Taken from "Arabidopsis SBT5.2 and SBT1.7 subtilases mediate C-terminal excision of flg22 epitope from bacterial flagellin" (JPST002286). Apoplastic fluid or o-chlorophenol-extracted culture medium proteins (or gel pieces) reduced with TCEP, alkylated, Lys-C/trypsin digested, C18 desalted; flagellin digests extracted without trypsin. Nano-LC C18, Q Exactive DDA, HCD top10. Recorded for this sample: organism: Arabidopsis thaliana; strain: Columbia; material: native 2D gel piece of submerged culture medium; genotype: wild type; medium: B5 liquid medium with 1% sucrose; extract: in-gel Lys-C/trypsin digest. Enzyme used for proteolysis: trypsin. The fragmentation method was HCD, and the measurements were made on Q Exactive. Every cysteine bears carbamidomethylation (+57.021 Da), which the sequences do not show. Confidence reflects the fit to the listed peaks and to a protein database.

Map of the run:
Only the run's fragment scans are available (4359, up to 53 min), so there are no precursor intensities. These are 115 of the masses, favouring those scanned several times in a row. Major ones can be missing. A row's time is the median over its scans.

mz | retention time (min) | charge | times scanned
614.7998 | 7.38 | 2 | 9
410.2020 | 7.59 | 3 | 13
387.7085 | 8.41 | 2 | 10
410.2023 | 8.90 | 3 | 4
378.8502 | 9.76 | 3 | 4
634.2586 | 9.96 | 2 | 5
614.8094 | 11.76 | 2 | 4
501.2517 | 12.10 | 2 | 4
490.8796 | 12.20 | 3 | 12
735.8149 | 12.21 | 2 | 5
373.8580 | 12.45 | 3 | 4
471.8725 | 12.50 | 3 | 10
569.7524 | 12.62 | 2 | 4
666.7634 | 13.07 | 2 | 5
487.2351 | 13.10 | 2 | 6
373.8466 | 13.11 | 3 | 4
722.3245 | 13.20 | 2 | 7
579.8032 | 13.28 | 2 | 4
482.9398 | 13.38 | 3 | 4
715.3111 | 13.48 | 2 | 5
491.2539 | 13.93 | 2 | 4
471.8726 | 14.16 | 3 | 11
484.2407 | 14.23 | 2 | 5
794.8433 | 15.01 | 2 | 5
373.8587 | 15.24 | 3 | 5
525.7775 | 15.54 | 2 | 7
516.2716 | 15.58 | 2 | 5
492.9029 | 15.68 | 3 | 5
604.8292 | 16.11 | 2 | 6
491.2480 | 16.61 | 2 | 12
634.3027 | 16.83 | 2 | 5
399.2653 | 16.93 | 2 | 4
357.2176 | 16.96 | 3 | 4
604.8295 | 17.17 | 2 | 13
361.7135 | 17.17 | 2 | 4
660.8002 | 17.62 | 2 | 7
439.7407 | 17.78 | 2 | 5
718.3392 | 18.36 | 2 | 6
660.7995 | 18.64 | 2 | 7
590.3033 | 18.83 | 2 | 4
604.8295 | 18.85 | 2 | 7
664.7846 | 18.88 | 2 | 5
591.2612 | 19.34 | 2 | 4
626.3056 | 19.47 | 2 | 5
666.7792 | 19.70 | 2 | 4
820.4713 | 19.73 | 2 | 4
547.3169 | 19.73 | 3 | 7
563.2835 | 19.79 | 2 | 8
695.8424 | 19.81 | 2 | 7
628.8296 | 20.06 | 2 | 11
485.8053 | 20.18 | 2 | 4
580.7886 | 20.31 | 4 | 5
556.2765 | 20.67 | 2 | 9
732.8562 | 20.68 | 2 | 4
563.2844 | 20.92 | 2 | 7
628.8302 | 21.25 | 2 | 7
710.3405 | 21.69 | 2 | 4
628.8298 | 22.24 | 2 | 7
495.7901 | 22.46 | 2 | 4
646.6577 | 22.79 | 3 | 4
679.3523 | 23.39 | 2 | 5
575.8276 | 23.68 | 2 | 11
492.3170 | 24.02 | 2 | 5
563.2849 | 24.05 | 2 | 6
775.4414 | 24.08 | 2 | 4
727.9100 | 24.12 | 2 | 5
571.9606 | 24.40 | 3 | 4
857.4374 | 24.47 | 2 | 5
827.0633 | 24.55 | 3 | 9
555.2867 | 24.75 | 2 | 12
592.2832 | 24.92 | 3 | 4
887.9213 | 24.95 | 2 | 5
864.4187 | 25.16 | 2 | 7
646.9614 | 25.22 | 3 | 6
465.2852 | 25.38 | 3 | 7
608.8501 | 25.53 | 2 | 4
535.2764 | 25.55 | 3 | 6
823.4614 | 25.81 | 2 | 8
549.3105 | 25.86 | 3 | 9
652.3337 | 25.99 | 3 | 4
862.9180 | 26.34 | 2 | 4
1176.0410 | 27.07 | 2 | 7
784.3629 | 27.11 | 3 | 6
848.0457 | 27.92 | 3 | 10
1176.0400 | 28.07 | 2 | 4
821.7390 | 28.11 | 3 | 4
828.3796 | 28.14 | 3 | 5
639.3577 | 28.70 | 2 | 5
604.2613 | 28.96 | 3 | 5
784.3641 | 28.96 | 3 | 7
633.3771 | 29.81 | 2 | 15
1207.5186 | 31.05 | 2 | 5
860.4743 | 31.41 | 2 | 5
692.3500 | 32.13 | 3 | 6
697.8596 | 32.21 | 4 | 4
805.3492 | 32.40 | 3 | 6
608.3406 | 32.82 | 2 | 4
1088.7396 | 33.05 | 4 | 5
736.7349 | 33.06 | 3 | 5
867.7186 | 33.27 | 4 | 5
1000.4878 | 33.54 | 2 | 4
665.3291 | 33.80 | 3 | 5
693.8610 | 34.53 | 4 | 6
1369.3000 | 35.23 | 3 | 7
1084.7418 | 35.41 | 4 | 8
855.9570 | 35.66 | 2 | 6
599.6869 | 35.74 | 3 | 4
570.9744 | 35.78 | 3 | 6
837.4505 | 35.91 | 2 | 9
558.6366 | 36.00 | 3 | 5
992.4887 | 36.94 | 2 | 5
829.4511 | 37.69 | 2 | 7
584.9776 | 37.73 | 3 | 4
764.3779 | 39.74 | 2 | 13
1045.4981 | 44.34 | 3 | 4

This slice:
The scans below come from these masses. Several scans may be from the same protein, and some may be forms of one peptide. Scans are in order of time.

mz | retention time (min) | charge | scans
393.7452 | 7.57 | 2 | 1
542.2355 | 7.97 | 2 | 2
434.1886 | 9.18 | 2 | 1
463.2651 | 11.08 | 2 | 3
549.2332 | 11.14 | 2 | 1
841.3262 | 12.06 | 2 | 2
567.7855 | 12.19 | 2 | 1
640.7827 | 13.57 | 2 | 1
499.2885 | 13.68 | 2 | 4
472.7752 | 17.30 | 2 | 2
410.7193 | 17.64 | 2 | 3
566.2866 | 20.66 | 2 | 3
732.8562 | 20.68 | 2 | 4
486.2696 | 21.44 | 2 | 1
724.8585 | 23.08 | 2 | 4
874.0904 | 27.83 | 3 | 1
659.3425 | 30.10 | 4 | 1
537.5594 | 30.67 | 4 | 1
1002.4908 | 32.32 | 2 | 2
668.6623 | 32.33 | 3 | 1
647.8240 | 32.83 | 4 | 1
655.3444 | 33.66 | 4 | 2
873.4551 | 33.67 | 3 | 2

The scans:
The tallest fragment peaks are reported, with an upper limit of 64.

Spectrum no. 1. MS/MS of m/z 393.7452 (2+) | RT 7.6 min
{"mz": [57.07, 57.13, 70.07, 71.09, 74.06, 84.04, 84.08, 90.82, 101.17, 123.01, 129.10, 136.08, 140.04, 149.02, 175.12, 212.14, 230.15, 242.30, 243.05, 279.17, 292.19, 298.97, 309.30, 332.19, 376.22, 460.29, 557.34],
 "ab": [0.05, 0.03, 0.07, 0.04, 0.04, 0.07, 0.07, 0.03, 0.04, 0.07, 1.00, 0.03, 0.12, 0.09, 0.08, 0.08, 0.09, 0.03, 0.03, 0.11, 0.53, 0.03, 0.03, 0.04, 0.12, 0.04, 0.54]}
Assigned peaks:
175.12  y1 +R
460.29  y4 +TAL
557.34  y5 +P
279.17  y5^2+
230.15  b2 +TK
212.14  b2-H2O
74.06  a1
70.07  imm(P)
84.08  imm(K-NH3)
Best candidate: TKPTALR
Confidence: 0.60

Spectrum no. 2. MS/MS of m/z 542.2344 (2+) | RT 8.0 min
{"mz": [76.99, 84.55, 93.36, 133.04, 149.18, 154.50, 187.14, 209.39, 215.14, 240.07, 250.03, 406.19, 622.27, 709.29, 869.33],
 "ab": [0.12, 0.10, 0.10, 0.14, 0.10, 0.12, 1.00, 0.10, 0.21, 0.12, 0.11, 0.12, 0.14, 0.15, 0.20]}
Assigned peaks:
406.19  y4
622.27  y6 +TD
709.29  y7 +S
869.33  y8 +C
215.14  b2 +TL
187.14  a2
133.04  imm(C(cam))
Best candidate: TLCSTDSDGK
Confidence: 0.90
From: Pathogenesis-related thaumatin superfamily protein (At1g20030, A0A654EBE0, Arabidopsis thaliana)

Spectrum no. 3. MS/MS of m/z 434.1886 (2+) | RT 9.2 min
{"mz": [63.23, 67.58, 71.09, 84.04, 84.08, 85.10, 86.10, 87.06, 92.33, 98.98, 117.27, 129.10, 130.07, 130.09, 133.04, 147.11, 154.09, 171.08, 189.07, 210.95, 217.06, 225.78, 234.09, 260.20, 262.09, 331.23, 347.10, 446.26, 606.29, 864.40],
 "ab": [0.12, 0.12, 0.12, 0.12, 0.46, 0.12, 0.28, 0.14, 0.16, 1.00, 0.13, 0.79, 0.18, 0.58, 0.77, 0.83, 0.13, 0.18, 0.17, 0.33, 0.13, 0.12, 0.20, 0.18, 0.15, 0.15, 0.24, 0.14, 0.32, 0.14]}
Assigned peaks:
147.11  y1 +K
260.20  y2 +L
331.23  y3 +A
446.26  y4 +D
606.29  y5 +C
262.09  b2 +CT
129.10  y1-H2O
130.09  y1-NH3
133.04  a1
234.09  a2
347.10  internal CDA
84.08  imm(K-NH3)
86.10  imm(L/I)
Best candidate: CTCDALK
Confidence: 0.99
From: LysM domain-containing GPI-anchored protein 2 (LYM2, O23006, Arabidopsis thaliana)

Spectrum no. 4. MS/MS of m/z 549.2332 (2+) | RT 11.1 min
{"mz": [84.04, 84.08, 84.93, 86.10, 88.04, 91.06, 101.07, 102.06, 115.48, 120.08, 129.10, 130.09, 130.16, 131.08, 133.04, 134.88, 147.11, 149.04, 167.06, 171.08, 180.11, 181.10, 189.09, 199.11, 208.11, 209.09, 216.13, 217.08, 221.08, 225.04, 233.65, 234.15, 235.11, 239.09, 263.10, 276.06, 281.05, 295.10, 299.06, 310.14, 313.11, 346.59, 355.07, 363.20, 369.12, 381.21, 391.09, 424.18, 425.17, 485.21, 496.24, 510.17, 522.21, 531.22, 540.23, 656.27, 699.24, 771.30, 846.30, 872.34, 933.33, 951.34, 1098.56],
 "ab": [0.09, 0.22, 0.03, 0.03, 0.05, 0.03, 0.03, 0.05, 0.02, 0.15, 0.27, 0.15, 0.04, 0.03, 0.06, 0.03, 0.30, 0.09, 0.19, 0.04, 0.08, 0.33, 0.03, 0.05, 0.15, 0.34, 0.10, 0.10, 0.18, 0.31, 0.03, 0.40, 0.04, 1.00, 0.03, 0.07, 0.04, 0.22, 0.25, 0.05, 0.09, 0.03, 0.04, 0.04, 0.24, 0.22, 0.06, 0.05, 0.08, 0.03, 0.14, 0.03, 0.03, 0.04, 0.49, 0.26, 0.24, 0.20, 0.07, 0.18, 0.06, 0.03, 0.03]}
Assigned peaks:
147.11  y1 +K
234.15  y2 +S
381.21  y3 +F
496.24  y4 +D
656.27  y5 +C
771.30  y6 +D
872.34  y7 +T
485.21  y8^2+ +P
951.34  b8
129.10  y1-H2O
130.09  y1-NH3
216.13  y2-H2O
363.20  y3-H2O
208.11  b2-H2O
209.09  b2-NH3
310.14  b3-NH3
424.18  b4-H2O
425.17  b4-NH3
699.24  b6-H2O
846.30  b7-H2O
933.33  b8-H2O
101.07  a1
540.23  parent-H2O^2+
181.10  internal PT-H2O
189.09  internal TD-CO
199.11  internal PT
217.08  internal TD
235.11  internal FS
276.06  internal DC
391.09  internal DCD
510.17  internal CDFS
84.04  imm(Q-NH3)
84.08  imm(K-NH3)
88.04  imm(D)
120.08  imm(F)
133.04  imm(C(cam))
Best candidate: QPTDCDFSK
Confidence: 0.99
From: Glucan endo-1,3-beta-glucosidase 7 (At4g34480, Q9M069, Arabidopsis thaliana)

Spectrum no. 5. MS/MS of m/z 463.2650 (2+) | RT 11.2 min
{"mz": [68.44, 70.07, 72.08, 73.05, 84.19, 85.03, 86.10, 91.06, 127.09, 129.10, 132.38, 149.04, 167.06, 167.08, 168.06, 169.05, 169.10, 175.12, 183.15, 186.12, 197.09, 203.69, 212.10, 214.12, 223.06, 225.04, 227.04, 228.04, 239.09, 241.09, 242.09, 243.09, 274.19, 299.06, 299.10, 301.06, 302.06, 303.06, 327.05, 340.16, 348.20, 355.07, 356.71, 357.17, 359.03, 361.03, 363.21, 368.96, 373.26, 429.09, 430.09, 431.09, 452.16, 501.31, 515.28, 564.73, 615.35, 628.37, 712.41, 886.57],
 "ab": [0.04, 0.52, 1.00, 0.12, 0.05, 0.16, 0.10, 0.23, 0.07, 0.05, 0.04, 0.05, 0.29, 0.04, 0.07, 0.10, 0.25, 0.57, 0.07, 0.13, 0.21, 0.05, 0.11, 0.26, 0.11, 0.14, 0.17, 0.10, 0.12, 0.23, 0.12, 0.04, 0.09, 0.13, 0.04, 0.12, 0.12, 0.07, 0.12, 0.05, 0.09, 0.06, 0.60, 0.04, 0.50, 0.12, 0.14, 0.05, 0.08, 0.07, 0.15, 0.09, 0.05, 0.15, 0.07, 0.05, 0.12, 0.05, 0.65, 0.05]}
Assigned peaks:
175.12  y1 +R
274.19  y2 +V
373.26  y3 +V
501.31  y4 +Q
615.35  y5 +N
712.41  y6 +P
356.71  y6^2+
214.12  b2 +VN
348.20  y6-NH3^2+
197.09  b2-NH3
186.12  a2
212.10  internal NP
340.16  internal PNQ
70.07  imm(P)
72.08  imm(V)
Best candidate: VNPNQVVR
Confidence: 0.99
From: LysM domain-containing GPI-anchored protein 2 (LYM2, O23006, Arabidopsis thaliana)

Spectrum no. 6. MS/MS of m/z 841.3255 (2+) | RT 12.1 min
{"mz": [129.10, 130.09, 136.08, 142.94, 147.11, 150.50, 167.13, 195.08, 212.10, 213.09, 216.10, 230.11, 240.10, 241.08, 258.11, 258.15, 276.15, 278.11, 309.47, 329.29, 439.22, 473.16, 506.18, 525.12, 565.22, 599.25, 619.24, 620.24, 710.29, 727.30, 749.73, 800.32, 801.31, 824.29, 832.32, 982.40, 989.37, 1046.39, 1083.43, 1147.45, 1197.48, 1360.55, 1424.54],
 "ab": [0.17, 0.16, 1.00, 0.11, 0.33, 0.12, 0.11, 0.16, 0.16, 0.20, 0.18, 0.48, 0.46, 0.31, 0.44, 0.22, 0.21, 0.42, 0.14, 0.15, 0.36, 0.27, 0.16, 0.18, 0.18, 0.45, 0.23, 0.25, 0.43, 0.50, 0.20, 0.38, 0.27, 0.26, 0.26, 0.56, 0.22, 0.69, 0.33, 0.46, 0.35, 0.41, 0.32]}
Assigned peaks:
147.11  y1 +K
276.15  y2 +E
439.22  y3 +Y
599.25  y4 +C
727.30  y5 +Q
989.37  y7 +M(ox)D
1046.39  y8 +G
1147.45  y9 +T
1424.54  y11 +YN
258.11  b2 +QE
129.10  y1-H2O
130.09  y1-NH3
258.15  y2-H2O
710.29  y5-NH3
1083.43  y9-CH4SO
565.22  y9-H2O^2+
1197.48  y10-CH4SO
1360.55  y11-CH4SO
240.10  b2-H2O
241.08  b2-NH3
619.24  b5-NH3
230.11  a2
832.32  parent-H2O^2+
216.10  internal NT
278.11  internal YN
136.08  imm(Y)
Best candidate: QEYNTGM(ox)DQCYEK
Confidence: 0.99
From: GDSL esterase/lipase 22 (GLL22, Q1H583, Arabidopsis thaliana)

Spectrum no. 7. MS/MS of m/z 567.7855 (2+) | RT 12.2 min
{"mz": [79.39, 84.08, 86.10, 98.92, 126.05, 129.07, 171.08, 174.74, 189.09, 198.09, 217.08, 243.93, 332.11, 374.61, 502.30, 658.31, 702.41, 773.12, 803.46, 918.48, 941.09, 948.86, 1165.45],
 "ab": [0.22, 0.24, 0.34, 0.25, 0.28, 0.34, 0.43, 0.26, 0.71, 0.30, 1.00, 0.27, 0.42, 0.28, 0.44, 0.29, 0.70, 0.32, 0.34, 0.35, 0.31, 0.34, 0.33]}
Assigned peaks:
502.30  y4
702.41  y6 +TV
803.46  y7 +T
918.48  y8 +D
217.08  b2 +TD
332.11  b3 +D
189.09  a2
84.08  imm(K-NH3)
86.10  imm(L/I)
Best candidate: TDDTTVQNLK
Confidence: 0.90
From: Germin-like protein subfamily T member 1 (GLP1, P92995, Arabidopsis thaliana)

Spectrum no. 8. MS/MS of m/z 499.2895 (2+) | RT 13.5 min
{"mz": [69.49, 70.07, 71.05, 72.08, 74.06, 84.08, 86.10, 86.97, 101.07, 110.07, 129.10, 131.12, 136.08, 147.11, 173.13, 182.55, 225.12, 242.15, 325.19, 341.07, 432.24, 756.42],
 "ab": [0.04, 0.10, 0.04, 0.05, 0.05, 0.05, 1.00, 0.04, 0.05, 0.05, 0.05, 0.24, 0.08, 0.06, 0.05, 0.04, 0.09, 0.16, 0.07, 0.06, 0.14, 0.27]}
Assigned peaks: no ion series assigned
Best candidate: none found

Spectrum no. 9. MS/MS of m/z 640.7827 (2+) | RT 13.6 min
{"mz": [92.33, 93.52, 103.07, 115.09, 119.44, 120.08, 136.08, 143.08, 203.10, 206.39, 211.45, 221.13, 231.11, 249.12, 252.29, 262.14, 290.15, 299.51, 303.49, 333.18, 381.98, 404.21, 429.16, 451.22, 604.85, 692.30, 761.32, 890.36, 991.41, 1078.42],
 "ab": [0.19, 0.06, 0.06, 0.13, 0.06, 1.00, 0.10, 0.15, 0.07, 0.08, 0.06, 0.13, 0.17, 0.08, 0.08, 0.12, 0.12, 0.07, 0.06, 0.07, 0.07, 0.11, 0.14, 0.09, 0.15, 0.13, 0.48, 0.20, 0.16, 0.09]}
Assigned peaks:
290.15  y2 +DR
761.32  b8
890.36  b9 +E
991.41  b10 +T
Best candidate: GSISSAEEETDR
Confidence: 0.90
From: Transcription repressor OFP7 (OFP7, Q9ZU65, Arabidopsis thaliana)

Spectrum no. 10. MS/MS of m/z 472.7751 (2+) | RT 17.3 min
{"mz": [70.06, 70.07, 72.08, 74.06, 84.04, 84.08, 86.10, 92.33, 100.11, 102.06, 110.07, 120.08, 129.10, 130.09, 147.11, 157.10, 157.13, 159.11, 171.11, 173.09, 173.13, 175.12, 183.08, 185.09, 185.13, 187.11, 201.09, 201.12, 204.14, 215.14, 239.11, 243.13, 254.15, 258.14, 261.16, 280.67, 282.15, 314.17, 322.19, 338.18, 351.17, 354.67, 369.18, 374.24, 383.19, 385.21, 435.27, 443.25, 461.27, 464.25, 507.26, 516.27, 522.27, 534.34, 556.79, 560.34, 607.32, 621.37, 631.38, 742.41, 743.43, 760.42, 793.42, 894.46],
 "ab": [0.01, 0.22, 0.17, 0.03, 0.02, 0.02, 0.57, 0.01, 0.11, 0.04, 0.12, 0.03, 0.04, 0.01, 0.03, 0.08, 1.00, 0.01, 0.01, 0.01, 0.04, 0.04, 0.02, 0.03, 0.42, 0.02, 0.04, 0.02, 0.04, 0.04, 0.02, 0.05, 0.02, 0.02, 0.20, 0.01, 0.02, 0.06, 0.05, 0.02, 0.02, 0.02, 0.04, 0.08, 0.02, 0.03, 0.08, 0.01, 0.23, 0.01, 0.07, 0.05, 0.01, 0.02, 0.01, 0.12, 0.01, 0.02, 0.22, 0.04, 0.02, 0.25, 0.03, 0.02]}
Assigned peaks:
147.11  y1 +K
204.14  y2 +G
261.16  y3 +G
374.24  y4 +L
461.27  y5 +S
560.34  y6 +V
280.67  y6^2+
631.38  y7 +A
760.42  y8 +E
185.13  b2 +AL
314.17  b3 +E
385.21  b4 +A
129.10  y1-H2O
130.09  y1-NH3
187.11  y2-NH3
742.41  y8-H2O
157.13  a2
171.11  internal AV
173.09  internal EA-CO
173.13  internal SL-CO
183.08  internal EA-H2O
201.09  internal EA
201.12  internal SL
215.14  internal LE-CO
243.13  internal LE
258.14  internal AVS
72.08  imm(V)
84.04  imm(E-H2O)
84.08  imm(K-NH3)
86.10  imm(L/I)
102.06  imm(E)
Best candidate: ALEAVSLGGK
Confidence: 0.99
From: Glucan endo-1,3-beta-glucosidase 7 (At4g34480, Q9M069, Arabidopsis thaliana)
Probably mixed in: SPTVHTGDSVIFR, charge 3, m/z 472.58; its peaks: y1 175.12, b2 185.09, y2 322.19, y3 435.27, b5 522.27, y4 534.34, y5 621.37, y7 793.42, y8 894.46

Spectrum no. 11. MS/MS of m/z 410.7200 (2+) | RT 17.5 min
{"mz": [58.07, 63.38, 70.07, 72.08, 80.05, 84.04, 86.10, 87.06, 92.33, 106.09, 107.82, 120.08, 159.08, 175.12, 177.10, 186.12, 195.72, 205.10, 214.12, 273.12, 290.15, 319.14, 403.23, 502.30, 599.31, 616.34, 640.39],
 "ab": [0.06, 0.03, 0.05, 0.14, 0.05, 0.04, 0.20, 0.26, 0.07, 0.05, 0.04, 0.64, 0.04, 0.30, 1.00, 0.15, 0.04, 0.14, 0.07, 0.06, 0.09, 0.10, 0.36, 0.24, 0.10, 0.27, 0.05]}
Assigned peaks:
175.12  y1 +R
290.15  y2 +D
403.23  y3 +I
502.30  y4 +V
616.34  y5 +N
205.10  b2 +GF
319.14  b3 +N
273.12  y2-NH3
599.31  y5-NH3
177.10  a2
186.12  internal NV-CO
214.12  internal NV
72.08  imm(V)
86.10  imm(L/I)
87.06  imm(N)
120.08  imm(F)
Best candidate: GFNVIDR
Confidence: 0.99
From: Peroxidase 22 (PER22, P24102, Arabidopsis thaliana)

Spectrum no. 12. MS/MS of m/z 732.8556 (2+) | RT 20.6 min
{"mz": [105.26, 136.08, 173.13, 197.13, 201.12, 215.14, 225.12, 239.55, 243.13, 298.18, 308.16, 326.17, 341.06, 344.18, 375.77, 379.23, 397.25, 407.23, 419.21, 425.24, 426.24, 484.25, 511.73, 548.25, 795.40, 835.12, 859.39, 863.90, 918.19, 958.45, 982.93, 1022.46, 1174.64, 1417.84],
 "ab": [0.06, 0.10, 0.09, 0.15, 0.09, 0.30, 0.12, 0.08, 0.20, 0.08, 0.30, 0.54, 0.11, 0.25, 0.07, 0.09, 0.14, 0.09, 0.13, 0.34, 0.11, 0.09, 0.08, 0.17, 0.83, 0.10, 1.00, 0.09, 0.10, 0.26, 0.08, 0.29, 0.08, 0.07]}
Assigned peaks:
419.21  y3 +PM(ox)R
548.25  y4 +E
859.39  y7 +PVD
1022.46  y8 +Y
511.73  y8^2+
243.13  b2 +EL
344.18  b3 +T
795.40  y7-CH4SO
225.12  b2-H2O
326.17  b3-H2O
425.24  b4-H2O
215.14  a2
173.13  internal TV-CO
197.13  internal PV
201.12  internal TV
136.08  imm(Y)
Best candidate: ELTVYPVDEPM(ox)R
Confidence: 0.99
From: GDSL esterase/lipase 22 (GLL22, Q1H583, Arabidopsis thaliana)

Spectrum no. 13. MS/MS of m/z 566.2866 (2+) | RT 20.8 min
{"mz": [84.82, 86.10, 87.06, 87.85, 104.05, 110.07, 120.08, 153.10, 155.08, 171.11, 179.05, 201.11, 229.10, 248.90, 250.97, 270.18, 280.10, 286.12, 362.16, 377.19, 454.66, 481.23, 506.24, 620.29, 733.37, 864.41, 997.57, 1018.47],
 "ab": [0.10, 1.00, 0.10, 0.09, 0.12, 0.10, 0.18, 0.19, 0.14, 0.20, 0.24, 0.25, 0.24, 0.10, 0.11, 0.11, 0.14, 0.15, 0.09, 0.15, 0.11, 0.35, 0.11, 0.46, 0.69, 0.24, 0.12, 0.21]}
Assigned peaks:
377.19  y3 +MAR
506.24  y4 +E
620.29  y5 +N
733.37  y6 +L
864.41  y7 +M
481.23  y8^2+ +P
1018.47  y9 +G
171.11  b2 +IG
153.10  b2-H2O
155.08  internal GP
201.11  internal PM-CO
229.10  internal PM
286.12  internal GPM
86.10  imm(L/I)
87.06  imm(N)
104.05  imm(M)
Best candidate: IGPMLNEMAR
Confidence: 0.99
From: GDSL esterase/lipase 22 (GLL22, Q1H583, Arabidopsis thaliana)

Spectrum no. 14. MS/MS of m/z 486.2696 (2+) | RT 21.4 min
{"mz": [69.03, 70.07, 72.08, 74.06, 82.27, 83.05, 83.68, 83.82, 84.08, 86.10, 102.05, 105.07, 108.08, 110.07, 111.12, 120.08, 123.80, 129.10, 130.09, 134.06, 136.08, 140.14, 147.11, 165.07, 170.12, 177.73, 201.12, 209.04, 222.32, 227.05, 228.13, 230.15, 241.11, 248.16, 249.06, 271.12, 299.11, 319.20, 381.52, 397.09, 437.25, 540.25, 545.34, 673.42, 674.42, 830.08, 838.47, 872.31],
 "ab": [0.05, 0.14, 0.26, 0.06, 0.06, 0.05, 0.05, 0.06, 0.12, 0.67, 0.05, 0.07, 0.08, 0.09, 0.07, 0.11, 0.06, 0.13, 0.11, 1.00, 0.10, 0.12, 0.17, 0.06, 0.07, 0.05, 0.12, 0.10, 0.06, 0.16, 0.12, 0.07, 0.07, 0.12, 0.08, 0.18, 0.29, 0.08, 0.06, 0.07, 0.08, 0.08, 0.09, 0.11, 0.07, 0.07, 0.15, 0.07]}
Assigned peaks: no ion series assigned
Best candidate: not identified

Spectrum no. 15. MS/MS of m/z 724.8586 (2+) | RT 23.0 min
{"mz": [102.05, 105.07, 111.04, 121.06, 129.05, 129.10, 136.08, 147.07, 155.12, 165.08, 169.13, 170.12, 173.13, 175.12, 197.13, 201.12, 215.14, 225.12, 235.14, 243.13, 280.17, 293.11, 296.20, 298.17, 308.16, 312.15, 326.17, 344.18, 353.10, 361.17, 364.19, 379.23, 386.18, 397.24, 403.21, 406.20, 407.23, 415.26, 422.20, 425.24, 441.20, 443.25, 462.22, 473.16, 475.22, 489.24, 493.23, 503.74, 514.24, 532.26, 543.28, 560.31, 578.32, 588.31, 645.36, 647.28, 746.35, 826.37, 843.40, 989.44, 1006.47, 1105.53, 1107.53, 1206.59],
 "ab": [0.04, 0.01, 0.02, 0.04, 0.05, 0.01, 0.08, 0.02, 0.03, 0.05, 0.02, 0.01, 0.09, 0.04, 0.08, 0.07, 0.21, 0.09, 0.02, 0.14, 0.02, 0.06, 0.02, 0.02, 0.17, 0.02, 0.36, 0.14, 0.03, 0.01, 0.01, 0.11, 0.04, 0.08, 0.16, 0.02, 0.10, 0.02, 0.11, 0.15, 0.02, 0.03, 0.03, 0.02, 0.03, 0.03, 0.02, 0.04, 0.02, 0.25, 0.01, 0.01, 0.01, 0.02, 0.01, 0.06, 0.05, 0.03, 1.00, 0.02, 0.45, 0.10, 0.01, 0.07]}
Against scan 12, this peptide measures about 15.99 Da lighter. The peaks in common include scan 12's b2 and b3. Moved by the same mass, divided by the ion's charge: scan 12's y3 to 403.21, y4 to 532.26, y7 to 843.40, y8 to 1006.47, y8^2+ to 503.74.
Assigned peaks:
175.12  y1 +R
403.21  y3 +PM
532.26  y4 +E
647.28  y5 +D
746.35  y6 +V
843.40  y7 +P
422.20  y7^2+
1006.47  y8 +Y
503.74  y8^2+
1105.53  y9 +V
1206.59  y10 +T
243.13  b2 +EL
344.18  b3 +T
443.25  b4 +V
386.18  y3-NH3
514.24  y4-H2O
826.37  y7-NH3
989.44  y8-NH3
225.12  b2-H2O
326.17  b3-H2O
425.24  b4-H2O
588.31  b5-H2O
102.05  a1
215.14  a2
415.26  a4
169.13  internal PV-CO
173.13  internal TV-CO
197.13  internal PV
201.12  internal TV
312.15  internal PVD
364.19  internal TVY
441.20  internal PVDE
475.22  internal YPVD
136.08  imm(Y)
Best candidate: ELTVYPVDEPMR
Confidence: 0.99
From: GDSL esterase/lipase 22 (GLL22, Q1H583, Arabidopsis thaliana)

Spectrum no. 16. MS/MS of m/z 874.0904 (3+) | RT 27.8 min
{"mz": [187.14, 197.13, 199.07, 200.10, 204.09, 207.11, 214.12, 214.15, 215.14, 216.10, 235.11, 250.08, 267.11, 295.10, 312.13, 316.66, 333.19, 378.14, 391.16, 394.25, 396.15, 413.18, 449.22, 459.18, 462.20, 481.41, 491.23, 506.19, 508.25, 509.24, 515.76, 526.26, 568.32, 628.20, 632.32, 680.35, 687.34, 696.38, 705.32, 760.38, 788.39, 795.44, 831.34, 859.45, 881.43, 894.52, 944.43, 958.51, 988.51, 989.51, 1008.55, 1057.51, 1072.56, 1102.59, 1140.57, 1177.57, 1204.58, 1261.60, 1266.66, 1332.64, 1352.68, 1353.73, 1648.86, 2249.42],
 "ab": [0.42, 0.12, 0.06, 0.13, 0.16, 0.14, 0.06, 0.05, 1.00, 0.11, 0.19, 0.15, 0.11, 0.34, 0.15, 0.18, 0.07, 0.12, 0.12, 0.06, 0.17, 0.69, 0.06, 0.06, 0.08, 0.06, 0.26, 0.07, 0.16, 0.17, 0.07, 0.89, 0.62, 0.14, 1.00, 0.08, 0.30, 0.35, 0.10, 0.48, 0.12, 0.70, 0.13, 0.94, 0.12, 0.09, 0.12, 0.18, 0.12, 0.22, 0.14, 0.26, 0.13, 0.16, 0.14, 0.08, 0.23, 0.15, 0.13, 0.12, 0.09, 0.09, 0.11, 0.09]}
Assigned peaks:
632.32  y5
316.66  y5^2+
760.38  y6 +Q
859.45  y7 +V
958.51  y8 +V
1072.56  y9 +N
200.10  b2 +AQ
831.34  b7
944.43  b8 +L
1057.51  b9 +L
1204.58  b10 +F
1261.60  b11 +G
1332.64  b12 +A
881.43  b16^2+
568.32  y5-CH4SO
696.38  y6-CH4SO
795.44  y7-CH4SO
894.52  y8-CH4SO
1008.55  y9-CH4SO
1352.68  y13-CH4SO
391.16  internal FGAD
Best candidate: AQEM(ox)FAHLLFGADTNVVQPM(ox)NVR
Confidence: 0.99
From: GDSL esterase/lipase 22 (GLL22, Q1H583, Arabidopsis thaliana)

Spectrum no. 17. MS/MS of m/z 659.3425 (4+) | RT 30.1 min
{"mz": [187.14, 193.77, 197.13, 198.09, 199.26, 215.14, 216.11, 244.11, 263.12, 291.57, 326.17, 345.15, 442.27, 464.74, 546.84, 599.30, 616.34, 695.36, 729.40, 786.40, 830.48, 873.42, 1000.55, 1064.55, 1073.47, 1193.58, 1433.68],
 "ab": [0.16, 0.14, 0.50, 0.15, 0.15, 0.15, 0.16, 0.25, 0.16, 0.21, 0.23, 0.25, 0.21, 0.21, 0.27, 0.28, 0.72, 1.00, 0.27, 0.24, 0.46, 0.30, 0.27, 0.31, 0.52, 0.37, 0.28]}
Assigned peaks:
616.34  y5
830.48  y7 +TL
1064.55  y9 +SM(ox)
1193.58  y10 +E
695.36  y12^2+ +PV
1000.55  y9-CH4SO
198.09  b3-H2O
345.15  b4-H2O
873.42  b10-H2O
187.14  internal TL-CO
197.13  internal PV
215.14  internal TL
Best candidate: GASFAVEGATLLGAPVESM(ox)TLNQQVK
Confidence: 0.60
From: GDSL esterase/lipase 22 (GLL22, Q1H583, Arabidopsis thaliana), if the peptide is right

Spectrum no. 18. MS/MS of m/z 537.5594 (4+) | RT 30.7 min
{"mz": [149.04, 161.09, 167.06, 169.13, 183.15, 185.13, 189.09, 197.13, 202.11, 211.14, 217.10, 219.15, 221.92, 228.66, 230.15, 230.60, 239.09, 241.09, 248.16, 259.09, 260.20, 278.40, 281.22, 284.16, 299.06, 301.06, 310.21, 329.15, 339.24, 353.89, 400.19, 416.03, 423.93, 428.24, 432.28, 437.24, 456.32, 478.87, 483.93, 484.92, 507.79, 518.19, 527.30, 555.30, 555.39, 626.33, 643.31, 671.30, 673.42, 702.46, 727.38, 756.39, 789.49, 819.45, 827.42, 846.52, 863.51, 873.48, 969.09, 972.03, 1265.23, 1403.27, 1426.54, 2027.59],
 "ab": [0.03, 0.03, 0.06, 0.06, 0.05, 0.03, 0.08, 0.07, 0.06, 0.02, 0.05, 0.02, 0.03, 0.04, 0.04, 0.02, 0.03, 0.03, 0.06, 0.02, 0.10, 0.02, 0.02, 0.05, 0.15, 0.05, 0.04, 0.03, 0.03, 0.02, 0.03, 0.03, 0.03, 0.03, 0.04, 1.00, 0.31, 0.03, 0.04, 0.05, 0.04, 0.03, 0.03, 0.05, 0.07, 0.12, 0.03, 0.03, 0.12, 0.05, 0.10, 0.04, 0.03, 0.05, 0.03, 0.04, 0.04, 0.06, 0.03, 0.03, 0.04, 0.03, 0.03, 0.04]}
Assigned peaks:
260.20  y2 +LK
456.32  y4 +PV
228.66  y4^2+
555.39  y5 +V
702.46  y6 +F
789.49  y7 +S
846.52  y8 +G
189.09  b2 +ST
284.16  b3-H2O
161.09  a2
Best candidate: STLANDVVKPIYGSFVPVLK
Confidence: 0.90
From: Acid beta-fructofuranosidase 3, vacuolar (BFRUCT3, Q43348, Arabidopsis thaliana)

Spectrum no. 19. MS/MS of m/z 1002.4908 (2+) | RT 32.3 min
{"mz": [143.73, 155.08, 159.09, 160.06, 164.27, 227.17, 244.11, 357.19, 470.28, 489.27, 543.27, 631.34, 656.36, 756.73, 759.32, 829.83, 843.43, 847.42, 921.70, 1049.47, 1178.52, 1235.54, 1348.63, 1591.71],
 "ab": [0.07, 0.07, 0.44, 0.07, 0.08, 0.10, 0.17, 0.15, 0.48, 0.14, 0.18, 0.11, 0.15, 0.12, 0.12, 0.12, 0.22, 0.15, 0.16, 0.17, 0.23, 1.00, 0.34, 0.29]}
Assigned peaks:
489.27  y4
631.34  y6 +AA
847.42  y8 +SE
1049.47  y10 +SD
1178.52  y11 +E
1235.54  y12 +G
1348.63  y13 +I
1591.71  y15 +GW
227.17  b2 +IL
470.28  b4 +WG
656.36  b5 +W
543.27  y5-NH3
244.11  internal WG
357.19  internal LWG
159.09  imm(W)
Best candidate: ILWGWIGESDSEAADVQK
Confidence: 0.99
From: Acid beta-fructofuranosidase 3, vacuolar (BFRUCT3, Q43348, Arabidopsis thaliana)

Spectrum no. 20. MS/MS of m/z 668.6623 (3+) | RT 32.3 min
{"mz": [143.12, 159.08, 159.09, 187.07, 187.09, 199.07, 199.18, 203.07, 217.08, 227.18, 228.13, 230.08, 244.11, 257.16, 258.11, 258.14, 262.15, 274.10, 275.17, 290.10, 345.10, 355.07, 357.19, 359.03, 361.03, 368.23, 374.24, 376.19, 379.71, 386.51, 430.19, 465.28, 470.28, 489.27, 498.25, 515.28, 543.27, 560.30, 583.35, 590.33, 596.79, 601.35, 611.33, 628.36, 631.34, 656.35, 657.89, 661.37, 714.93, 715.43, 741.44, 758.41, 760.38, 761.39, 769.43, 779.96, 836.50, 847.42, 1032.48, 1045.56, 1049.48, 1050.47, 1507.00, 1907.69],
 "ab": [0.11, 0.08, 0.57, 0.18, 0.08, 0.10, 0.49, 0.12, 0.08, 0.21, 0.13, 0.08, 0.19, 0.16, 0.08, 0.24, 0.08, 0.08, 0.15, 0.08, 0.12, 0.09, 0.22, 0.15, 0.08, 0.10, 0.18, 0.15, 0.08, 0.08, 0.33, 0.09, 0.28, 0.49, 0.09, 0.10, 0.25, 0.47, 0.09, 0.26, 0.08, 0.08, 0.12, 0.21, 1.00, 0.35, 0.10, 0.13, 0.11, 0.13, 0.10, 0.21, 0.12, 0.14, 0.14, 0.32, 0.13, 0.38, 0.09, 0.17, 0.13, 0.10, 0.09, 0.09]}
The same neutral mass as scan 19, at another charge and at about the same time. Recurring here: that scan's b2, b4, b5, y4, y6, y8 and y10.
Assigned peaks:
275.17  y2 +QK
374.24  y3 +V
489.27  y4 +D
560.30  y5 +A
631.34  y6 +A
760.38  y7 +E
847.42  y8 +S
1049.48  y10 +SD
227.18  b2 +IL
470.28  b4 +WG
656.35  b5 +W
769.43  b6 +I
257.16  y2-H2O
258.14  y2-NH3
543.27  y5-NH3
199.18  a2
628.36  a5
159.08  internal GE-CO
187.07  internal GE
199.07  internal ES-H2O
203.07  internal SD
217.08  internal ES
228.13  internal VQ
244.11  internal WG
258.11  internal AAD
274.10  internal GES
290.10  internal SDS
430.19  internal WGW
159.09  imm(W)
Best candidate: ILWGWIGESDSEAADVQK
Confidence: 0.99
From: Acid beta-fructofuranosidase 3, vacuolar (BFRUCT3, Q43348, Arabidopsis thaliana)

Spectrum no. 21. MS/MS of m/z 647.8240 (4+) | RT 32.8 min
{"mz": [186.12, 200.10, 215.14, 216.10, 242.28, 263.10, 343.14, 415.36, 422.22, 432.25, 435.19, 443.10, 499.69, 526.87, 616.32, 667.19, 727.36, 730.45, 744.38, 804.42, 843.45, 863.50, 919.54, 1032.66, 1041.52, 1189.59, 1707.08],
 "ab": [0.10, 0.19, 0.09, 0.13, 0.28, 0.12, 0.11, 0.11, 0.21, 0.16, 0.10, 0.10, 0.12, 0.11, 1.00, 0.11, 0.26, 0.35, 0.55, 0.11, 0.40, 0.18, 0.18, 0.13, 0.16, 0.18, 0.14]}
Assigned peaks:
616.32  y5
744.38  y6 +Q
843.45  y7 +V
200.10  b2 +AQ
1041.52  b9
727.36  y6-NH3
216.10  internal TN
343.14  internal PMN
Best candidate: AQEMFAHLLFGADTNVVQPMNVR
Confidence: 0.60
From: GDSL esterase/lipase 22 (GLL22, Q1H583, Arabidopsis thaliana), if the peptide is right

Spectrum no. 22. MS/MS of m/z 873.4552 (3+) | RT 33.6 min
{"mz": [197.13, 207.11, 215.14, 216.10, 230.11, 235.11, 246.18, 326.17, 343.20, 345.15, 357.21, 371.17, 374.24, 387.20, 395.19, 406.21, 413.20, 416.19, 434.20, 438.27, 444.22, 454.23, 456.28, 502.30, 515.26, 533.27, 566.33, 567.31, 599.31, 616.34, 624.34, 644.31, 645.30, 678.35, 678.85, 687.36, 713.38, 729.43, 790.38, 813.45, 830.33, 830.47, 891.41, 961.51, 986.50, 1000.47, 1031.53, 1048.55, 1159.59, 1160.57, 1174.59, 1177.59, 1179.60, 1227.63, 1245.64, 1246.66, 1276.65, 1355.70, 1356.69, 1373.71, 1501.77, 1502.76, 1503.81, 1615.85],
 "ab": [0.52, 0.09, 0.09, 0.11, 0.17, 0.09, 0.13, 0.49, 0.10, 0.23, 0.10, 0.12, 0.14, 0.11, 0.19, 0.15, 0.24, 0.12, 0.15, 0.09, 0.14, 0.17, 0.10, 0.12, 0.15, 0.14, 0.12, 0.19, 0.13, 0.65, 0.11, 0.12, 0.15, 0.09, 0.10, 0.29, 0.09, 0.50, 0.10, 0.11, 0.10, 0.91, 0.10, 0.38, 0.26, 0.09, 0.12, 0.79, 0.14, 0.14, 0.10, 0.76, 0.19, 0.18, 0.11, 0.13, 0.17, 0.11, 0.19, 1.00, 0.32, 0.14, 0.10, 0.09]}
Assigned peaks:
246.18  y2 +VK
374.24  y3 +Q
502.30  y4 +Q
616.34  y5 +N
729.43  y6 +L
830.47  y7 +T
961.51  y8 +M
1048.55  y9 +S
1177.59  y10 +E
1276.65  y11 +V
1373.71  y12 +P
687.36  y12^2+
1501.77  y14 +GA
216.10  b3 +GAS
434.20  b5 +FA
533.27  b6 +V
790.38  b9 +EGA
891.41  b10 +T
1245.64  b14
357.21  y3-NH3
599.31  y5-NH3
813.45  y7-NH3
1031.53  y9-NH3
1159.59  y10-H2O
1160.57  y10-NH3
1355.70  y12-H2O
1356.69  y12-NH3
678.35  y12-H2O^2+
678.85  y12-NH3^2+
345.15  b4-H2O
416.19  b5-H2O
515.26  b6-H2O
986.50  b11-H2O
1227.63  b14-H2O
406.21  a5
197.13  internal PV
207.11  internal SF-CO
215.14  internal TL
230.11  internal GAT
235.11  internal SF
326.17  internal PVE
343.20  internal GATL
371.17  internal NQQ
413.20  internal PVES
645.30  internal PVESMT
Best candidate: GASFAVEGATLLGAPVESMTLNQQVK
Confidence: 0.99
From: GDSL esterase/lipase 22 (GLL22, Q1H583, Arabidopsis thaliana)

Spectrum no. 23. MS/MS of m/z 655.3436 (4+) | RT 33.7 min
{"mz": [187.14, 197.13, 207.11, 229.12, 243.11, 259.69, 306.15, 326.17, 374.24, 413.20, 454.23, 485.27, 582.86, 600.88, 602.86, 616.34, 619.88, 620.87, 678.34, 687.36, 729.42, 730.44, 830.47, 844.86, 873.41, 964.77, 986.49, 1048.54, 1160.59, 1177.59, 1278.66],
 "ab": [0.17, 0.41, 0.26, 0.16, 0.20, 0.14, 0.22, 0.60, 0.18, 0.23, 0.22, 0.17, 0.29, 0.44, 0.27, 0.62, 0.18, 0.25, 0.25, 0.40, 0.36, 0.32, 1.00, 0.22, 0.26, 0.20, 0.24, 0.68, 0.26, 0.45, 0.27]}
Same neutral mass as scan 22, in a different charge state and at about the same time. Recurring here: scan 22's y3, y5, y6, y7, y9, y10 and y12^2+.
Assigned peaks:
374.24  y3 +QVK
616.34  y5 +NQ
729.42  y6 +L
830.47  y7 +T
1048.54  y9 +SM
1177.59  y10 +E
687.36  y12^2+ +PV
485.27  y4-NH3
873.41  b10-H2O
986.49  b11-H2O
197.13  internal PV
229.12  internal VE
243.11  internal NQ
306.15  internal ASF
326.17  internal PVE
413.20  internal PVES
Best candidate: GASFAVEGATLLGAPVESMTLNQQVK
Confidence: 0.90
From: GDSL esterase/lipase 22 (GLL22, Q1H583, Arabidopsis thaliana)

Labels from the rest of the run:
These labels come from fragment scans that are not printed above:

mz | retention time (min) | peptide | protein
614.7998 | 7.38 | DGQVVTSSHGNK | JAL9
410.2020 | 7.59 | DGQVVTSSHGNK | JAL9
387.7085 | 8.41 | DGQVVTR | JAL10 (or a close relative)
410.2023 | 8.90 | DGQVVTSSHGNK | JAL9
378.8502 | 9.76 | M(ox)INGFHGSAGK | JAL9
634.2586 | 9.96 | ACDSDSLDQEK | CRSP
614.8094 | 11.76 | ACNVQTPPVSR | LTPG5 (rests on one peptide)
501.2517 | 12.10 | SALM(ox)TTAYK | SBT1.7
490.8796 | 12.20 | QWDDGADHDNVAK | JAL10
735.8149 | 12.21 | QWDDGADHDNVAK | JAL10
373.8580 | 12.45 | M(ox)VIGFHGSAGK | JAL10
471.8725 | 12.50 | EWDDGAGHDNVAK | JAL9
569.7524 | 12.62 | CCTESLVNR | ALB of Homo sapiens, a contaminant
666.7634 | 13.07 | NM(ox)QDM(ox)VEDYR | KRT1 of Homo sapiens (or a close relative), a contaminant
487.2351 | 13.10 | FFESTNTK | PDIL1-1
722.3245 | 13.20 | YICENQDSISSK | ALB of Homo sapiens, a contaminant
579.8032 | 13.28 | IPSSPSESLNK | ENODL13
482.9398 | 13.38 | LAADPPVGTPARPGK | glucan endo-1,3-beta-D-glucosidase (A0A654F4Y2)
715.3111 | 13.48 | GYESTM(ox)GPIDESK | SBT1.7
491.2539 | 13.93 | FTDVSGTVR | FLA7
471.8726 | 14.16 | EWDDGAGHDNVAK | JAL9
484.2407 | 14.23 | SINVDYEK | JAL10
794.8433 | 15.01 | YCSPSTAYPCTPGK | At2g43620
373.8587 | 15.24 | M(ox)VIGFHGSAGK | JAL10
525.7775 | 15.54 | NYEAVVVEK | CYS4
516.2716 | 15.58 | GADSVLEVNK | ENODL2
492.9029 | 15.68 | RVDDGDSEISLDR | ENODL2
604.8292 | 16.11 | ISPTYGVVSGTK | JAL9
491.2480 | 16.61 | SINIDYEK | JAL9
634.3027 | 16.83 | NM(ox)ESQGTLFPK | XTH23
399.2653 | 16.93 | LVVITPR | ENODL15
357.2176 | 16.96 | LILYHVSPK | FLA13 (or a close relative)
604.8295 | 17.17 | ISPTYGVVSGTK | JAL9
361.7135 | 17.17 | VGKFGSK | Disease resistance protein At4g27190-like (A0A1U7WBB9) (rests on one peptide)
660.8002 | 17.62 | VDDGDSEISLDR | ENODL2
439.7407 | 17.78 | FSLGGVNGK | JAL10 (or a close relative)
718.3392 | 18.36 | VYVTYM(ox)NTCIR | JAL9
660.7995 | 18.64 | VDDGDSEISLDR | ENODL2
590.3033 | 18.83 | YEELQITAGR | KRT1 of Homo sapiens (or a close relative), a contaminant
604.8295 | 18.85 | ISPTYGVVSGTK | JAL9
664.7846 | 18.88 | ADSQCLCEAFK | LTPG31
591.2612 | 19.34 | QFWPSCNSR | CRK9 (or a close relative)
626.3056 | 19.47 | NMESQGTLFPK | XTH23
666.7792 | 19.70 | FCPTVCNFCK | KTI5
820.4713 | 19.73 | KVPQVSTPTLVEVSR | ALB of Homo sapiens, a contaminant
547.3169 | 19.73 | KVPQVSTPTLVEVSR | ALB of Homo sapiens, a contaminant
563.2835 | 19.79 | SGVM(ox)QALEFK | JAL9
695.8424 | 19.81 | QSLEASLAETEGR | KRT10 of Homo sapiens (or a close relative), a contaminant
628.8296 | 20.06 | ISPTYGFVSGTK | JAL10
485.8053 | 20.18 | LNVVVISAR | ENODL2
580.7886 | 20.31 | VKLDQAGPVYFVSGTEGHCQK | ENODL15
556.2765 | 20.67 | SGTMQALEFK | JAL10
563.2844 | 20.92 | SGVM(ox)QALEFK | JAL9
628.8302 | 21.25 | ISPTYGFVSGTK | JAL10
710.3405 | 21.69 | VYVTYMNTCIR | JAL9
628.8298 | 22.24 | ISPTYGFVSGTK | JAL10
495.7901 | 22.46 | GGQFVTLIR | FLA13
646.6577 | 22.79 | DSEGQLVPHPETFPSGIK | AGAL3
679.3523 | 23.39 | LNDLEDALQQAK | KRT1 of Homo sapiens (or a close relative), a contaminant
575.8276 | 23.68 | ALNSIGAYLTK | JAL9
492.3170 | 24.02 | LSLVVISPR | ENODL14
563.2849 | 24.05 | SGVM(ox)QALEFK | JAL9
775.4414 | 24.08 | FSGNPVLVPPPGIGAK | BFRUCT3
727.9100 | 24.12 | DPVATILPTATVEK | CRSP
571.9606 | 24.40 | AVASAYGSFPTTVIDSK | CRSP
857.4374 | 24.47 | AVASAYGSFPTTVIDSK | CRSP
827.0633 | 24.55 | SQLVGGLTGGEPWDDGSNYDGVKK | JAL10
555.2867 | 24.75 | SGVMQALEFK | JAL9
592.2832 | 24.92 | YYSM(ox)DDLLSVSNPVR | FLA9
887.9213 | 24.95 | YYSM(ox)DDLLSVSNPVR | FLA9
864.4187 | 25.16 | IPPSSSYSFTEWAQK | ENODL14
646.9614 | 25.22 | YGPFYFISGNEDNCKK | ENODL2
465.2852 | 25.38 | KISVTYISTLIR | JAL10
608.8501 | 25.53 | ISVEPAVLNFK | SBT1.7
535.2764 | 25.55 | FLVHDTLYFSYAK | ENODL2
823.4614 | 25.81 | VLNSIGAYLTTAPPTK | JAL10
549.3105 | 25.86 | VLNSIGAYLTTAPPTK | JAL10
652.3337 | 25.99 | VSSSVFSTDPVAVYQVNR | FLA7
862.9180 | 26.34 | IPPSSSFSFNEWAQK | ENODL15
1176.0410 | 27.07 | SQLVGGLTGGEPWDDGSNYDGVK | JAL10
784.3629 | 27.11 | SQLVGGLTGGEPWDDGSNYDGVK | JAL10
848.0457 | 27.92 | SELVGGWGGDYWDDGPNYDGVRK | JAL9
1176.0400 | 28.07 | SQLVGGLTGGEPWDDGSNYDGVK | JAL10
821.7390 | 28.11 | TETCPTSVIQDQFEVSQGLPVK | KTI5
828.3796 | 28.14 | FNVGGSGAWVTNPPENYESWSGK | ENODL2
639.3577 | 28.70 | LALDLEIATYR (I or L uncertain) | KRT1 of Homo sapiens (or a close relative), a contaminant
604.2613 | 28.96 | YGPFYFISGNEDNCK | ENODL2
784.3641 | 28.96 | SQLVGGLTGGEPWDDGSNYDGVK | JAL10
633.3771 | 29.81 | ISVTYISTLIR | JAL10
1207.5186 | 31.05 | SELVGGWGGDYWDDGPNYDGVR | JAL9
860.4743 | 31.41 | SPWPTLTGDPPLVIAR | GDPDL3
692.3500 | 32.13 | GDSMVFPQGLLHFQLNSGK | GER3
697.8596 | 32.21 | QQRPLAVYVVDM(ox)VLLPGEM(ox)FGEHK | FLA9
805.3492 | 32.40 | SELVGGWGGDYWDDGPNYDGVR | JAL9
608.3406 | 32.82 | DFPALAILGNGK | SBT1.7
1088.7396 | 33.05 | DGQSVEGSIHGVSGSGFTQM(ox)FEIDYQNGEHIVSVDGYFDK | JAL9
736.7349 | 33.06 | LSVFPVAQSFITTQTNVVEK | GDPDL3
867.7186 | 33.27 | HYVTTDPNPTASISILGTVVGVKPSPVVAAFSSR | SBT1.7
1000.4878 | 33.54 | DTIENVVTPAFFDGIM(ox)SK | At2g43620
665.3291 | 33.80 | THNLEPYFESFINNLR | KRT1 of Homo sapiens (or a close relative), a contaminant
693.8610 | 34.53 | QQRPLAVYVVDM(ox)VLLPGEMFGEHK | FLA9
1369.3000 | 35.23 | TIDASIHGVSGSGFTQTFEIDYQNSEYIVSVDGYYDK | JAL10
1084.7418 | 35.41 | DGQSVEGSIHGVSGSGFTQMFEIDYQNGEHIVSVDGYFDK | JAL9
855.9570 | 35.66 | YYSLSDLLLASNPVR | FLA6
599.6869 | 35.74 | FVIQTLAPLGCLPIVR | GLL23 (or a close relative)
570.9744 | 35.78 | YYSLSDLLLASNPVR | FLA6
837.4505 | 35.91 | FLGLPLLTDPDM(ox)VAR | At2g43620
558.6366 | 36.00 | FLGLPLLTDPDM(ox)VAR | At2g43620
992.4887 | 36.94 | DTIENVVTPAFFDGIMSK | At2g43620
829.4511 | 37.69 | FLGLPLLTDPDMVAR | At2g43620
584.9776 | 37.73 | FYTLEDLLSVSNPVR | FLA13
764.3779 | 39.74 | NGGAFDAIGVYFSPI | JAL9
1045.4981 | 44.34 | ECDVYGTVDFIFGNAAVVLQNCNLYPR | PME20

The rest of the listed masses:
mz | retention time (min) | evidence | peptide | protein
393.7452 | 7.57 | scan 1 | TKPTALR (uncertain) | -
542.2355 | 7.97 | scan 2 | TLCSTDSDGK | Pathogenesis-related thaumatin superfamily protein (A0A654EBE0)
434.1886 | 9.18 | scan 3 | CTCDALK | LYM2
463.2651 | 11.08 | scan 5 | VNPNQVVR | LYM2
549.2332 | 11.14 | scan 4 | QPTDCDFSK | At4g34480
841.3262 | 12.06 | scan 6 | QEYNTGM(ox)DQCYEK | GLL22
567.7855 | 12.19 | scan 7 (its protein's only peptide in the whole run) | TDDTTVQNLK | GLP1 (rests on one peptide)
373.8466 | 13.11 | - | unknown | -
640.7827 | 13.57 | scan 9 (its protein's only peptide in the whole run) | GSISSAEEETDR | OFP7 (rests on one peptide)
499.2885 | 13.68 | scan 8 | unknown | -
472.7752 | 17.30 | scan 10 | ALEAVSLGGK | At4g34480
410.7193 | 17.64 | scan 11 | GFNVIDR | PER22
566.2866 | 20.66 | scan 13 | IGPMLNEMAR | GLL22
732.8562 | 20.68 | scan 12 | ELTVYPVDEPM(ox)R | GLL22
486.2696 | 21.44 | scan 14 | unknown | -
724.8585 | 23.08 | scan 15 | ELTVYPVDEPMR | GLL22
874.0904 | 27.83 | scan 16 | AQEM(ox)FAHLLFGADTNVVQPM(ox)NVR | GLL22
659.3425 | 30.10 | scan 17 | GASFAVEGATLLGAPVESM(ox)TLNQQVK (uncertain) | GLL22, if the peptide is right
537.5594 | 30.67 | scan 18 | STLANDVVKPIYGSFVPVLK | BFRUCT3
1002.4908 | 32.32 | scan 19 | ILWGWIGESDSEAADVQK | BFRUCT3
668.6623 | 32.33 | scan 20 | ILWGWIGESDSEAADVQK | BFRUCT3
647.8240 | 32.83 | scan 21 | AQEMFAHLLFGADTNVVQPMNVR (uncertain) | GLL22, if the peptide is right
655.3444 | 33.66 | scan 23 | GASFAVEGATLLGAPVESMTLNQQVK | GLL22
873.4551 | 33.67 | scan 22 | GASFAVEGATLLGAPVESMTLNQQVK | GLL22

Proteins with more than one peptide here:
- Scans 3 and 5: 2 peptides of LysM domain-containing GPI-anchored protein 2 (LYM2, O23006, Arabidopsis thaliana). These scans cover residues 83-90 and 251-257 of its 350 residues.
- Scans 4 and 10: 2 peptides of Glucan endo-1,3-beta-glucosidase 7 (At4g34480, Q9M069, Arabidopsis thaliana). These scans cover residues 142-151 and 423-431 of its 504 residues.
- Scans 6, 12, 13, 15, 16, 22 and 23: 5 peptides of GDSL esterase/lipase 22 (GLL22, Q1H583, Arabidopsis thaliana). These scans cover residues 109-134, 220-232, 244-253 and 330-364 of its 391 residues. Scans 17 and 21 may belong here too.
- Scans 18, 19 and 20: 2 peptides of Acid beta-fructofuranosidase 3, vacuolar (BFRUCT3, Q43348, Arabidopsis thaliana). These scans cover residues 387-404 and 548-567 of its 648 residues.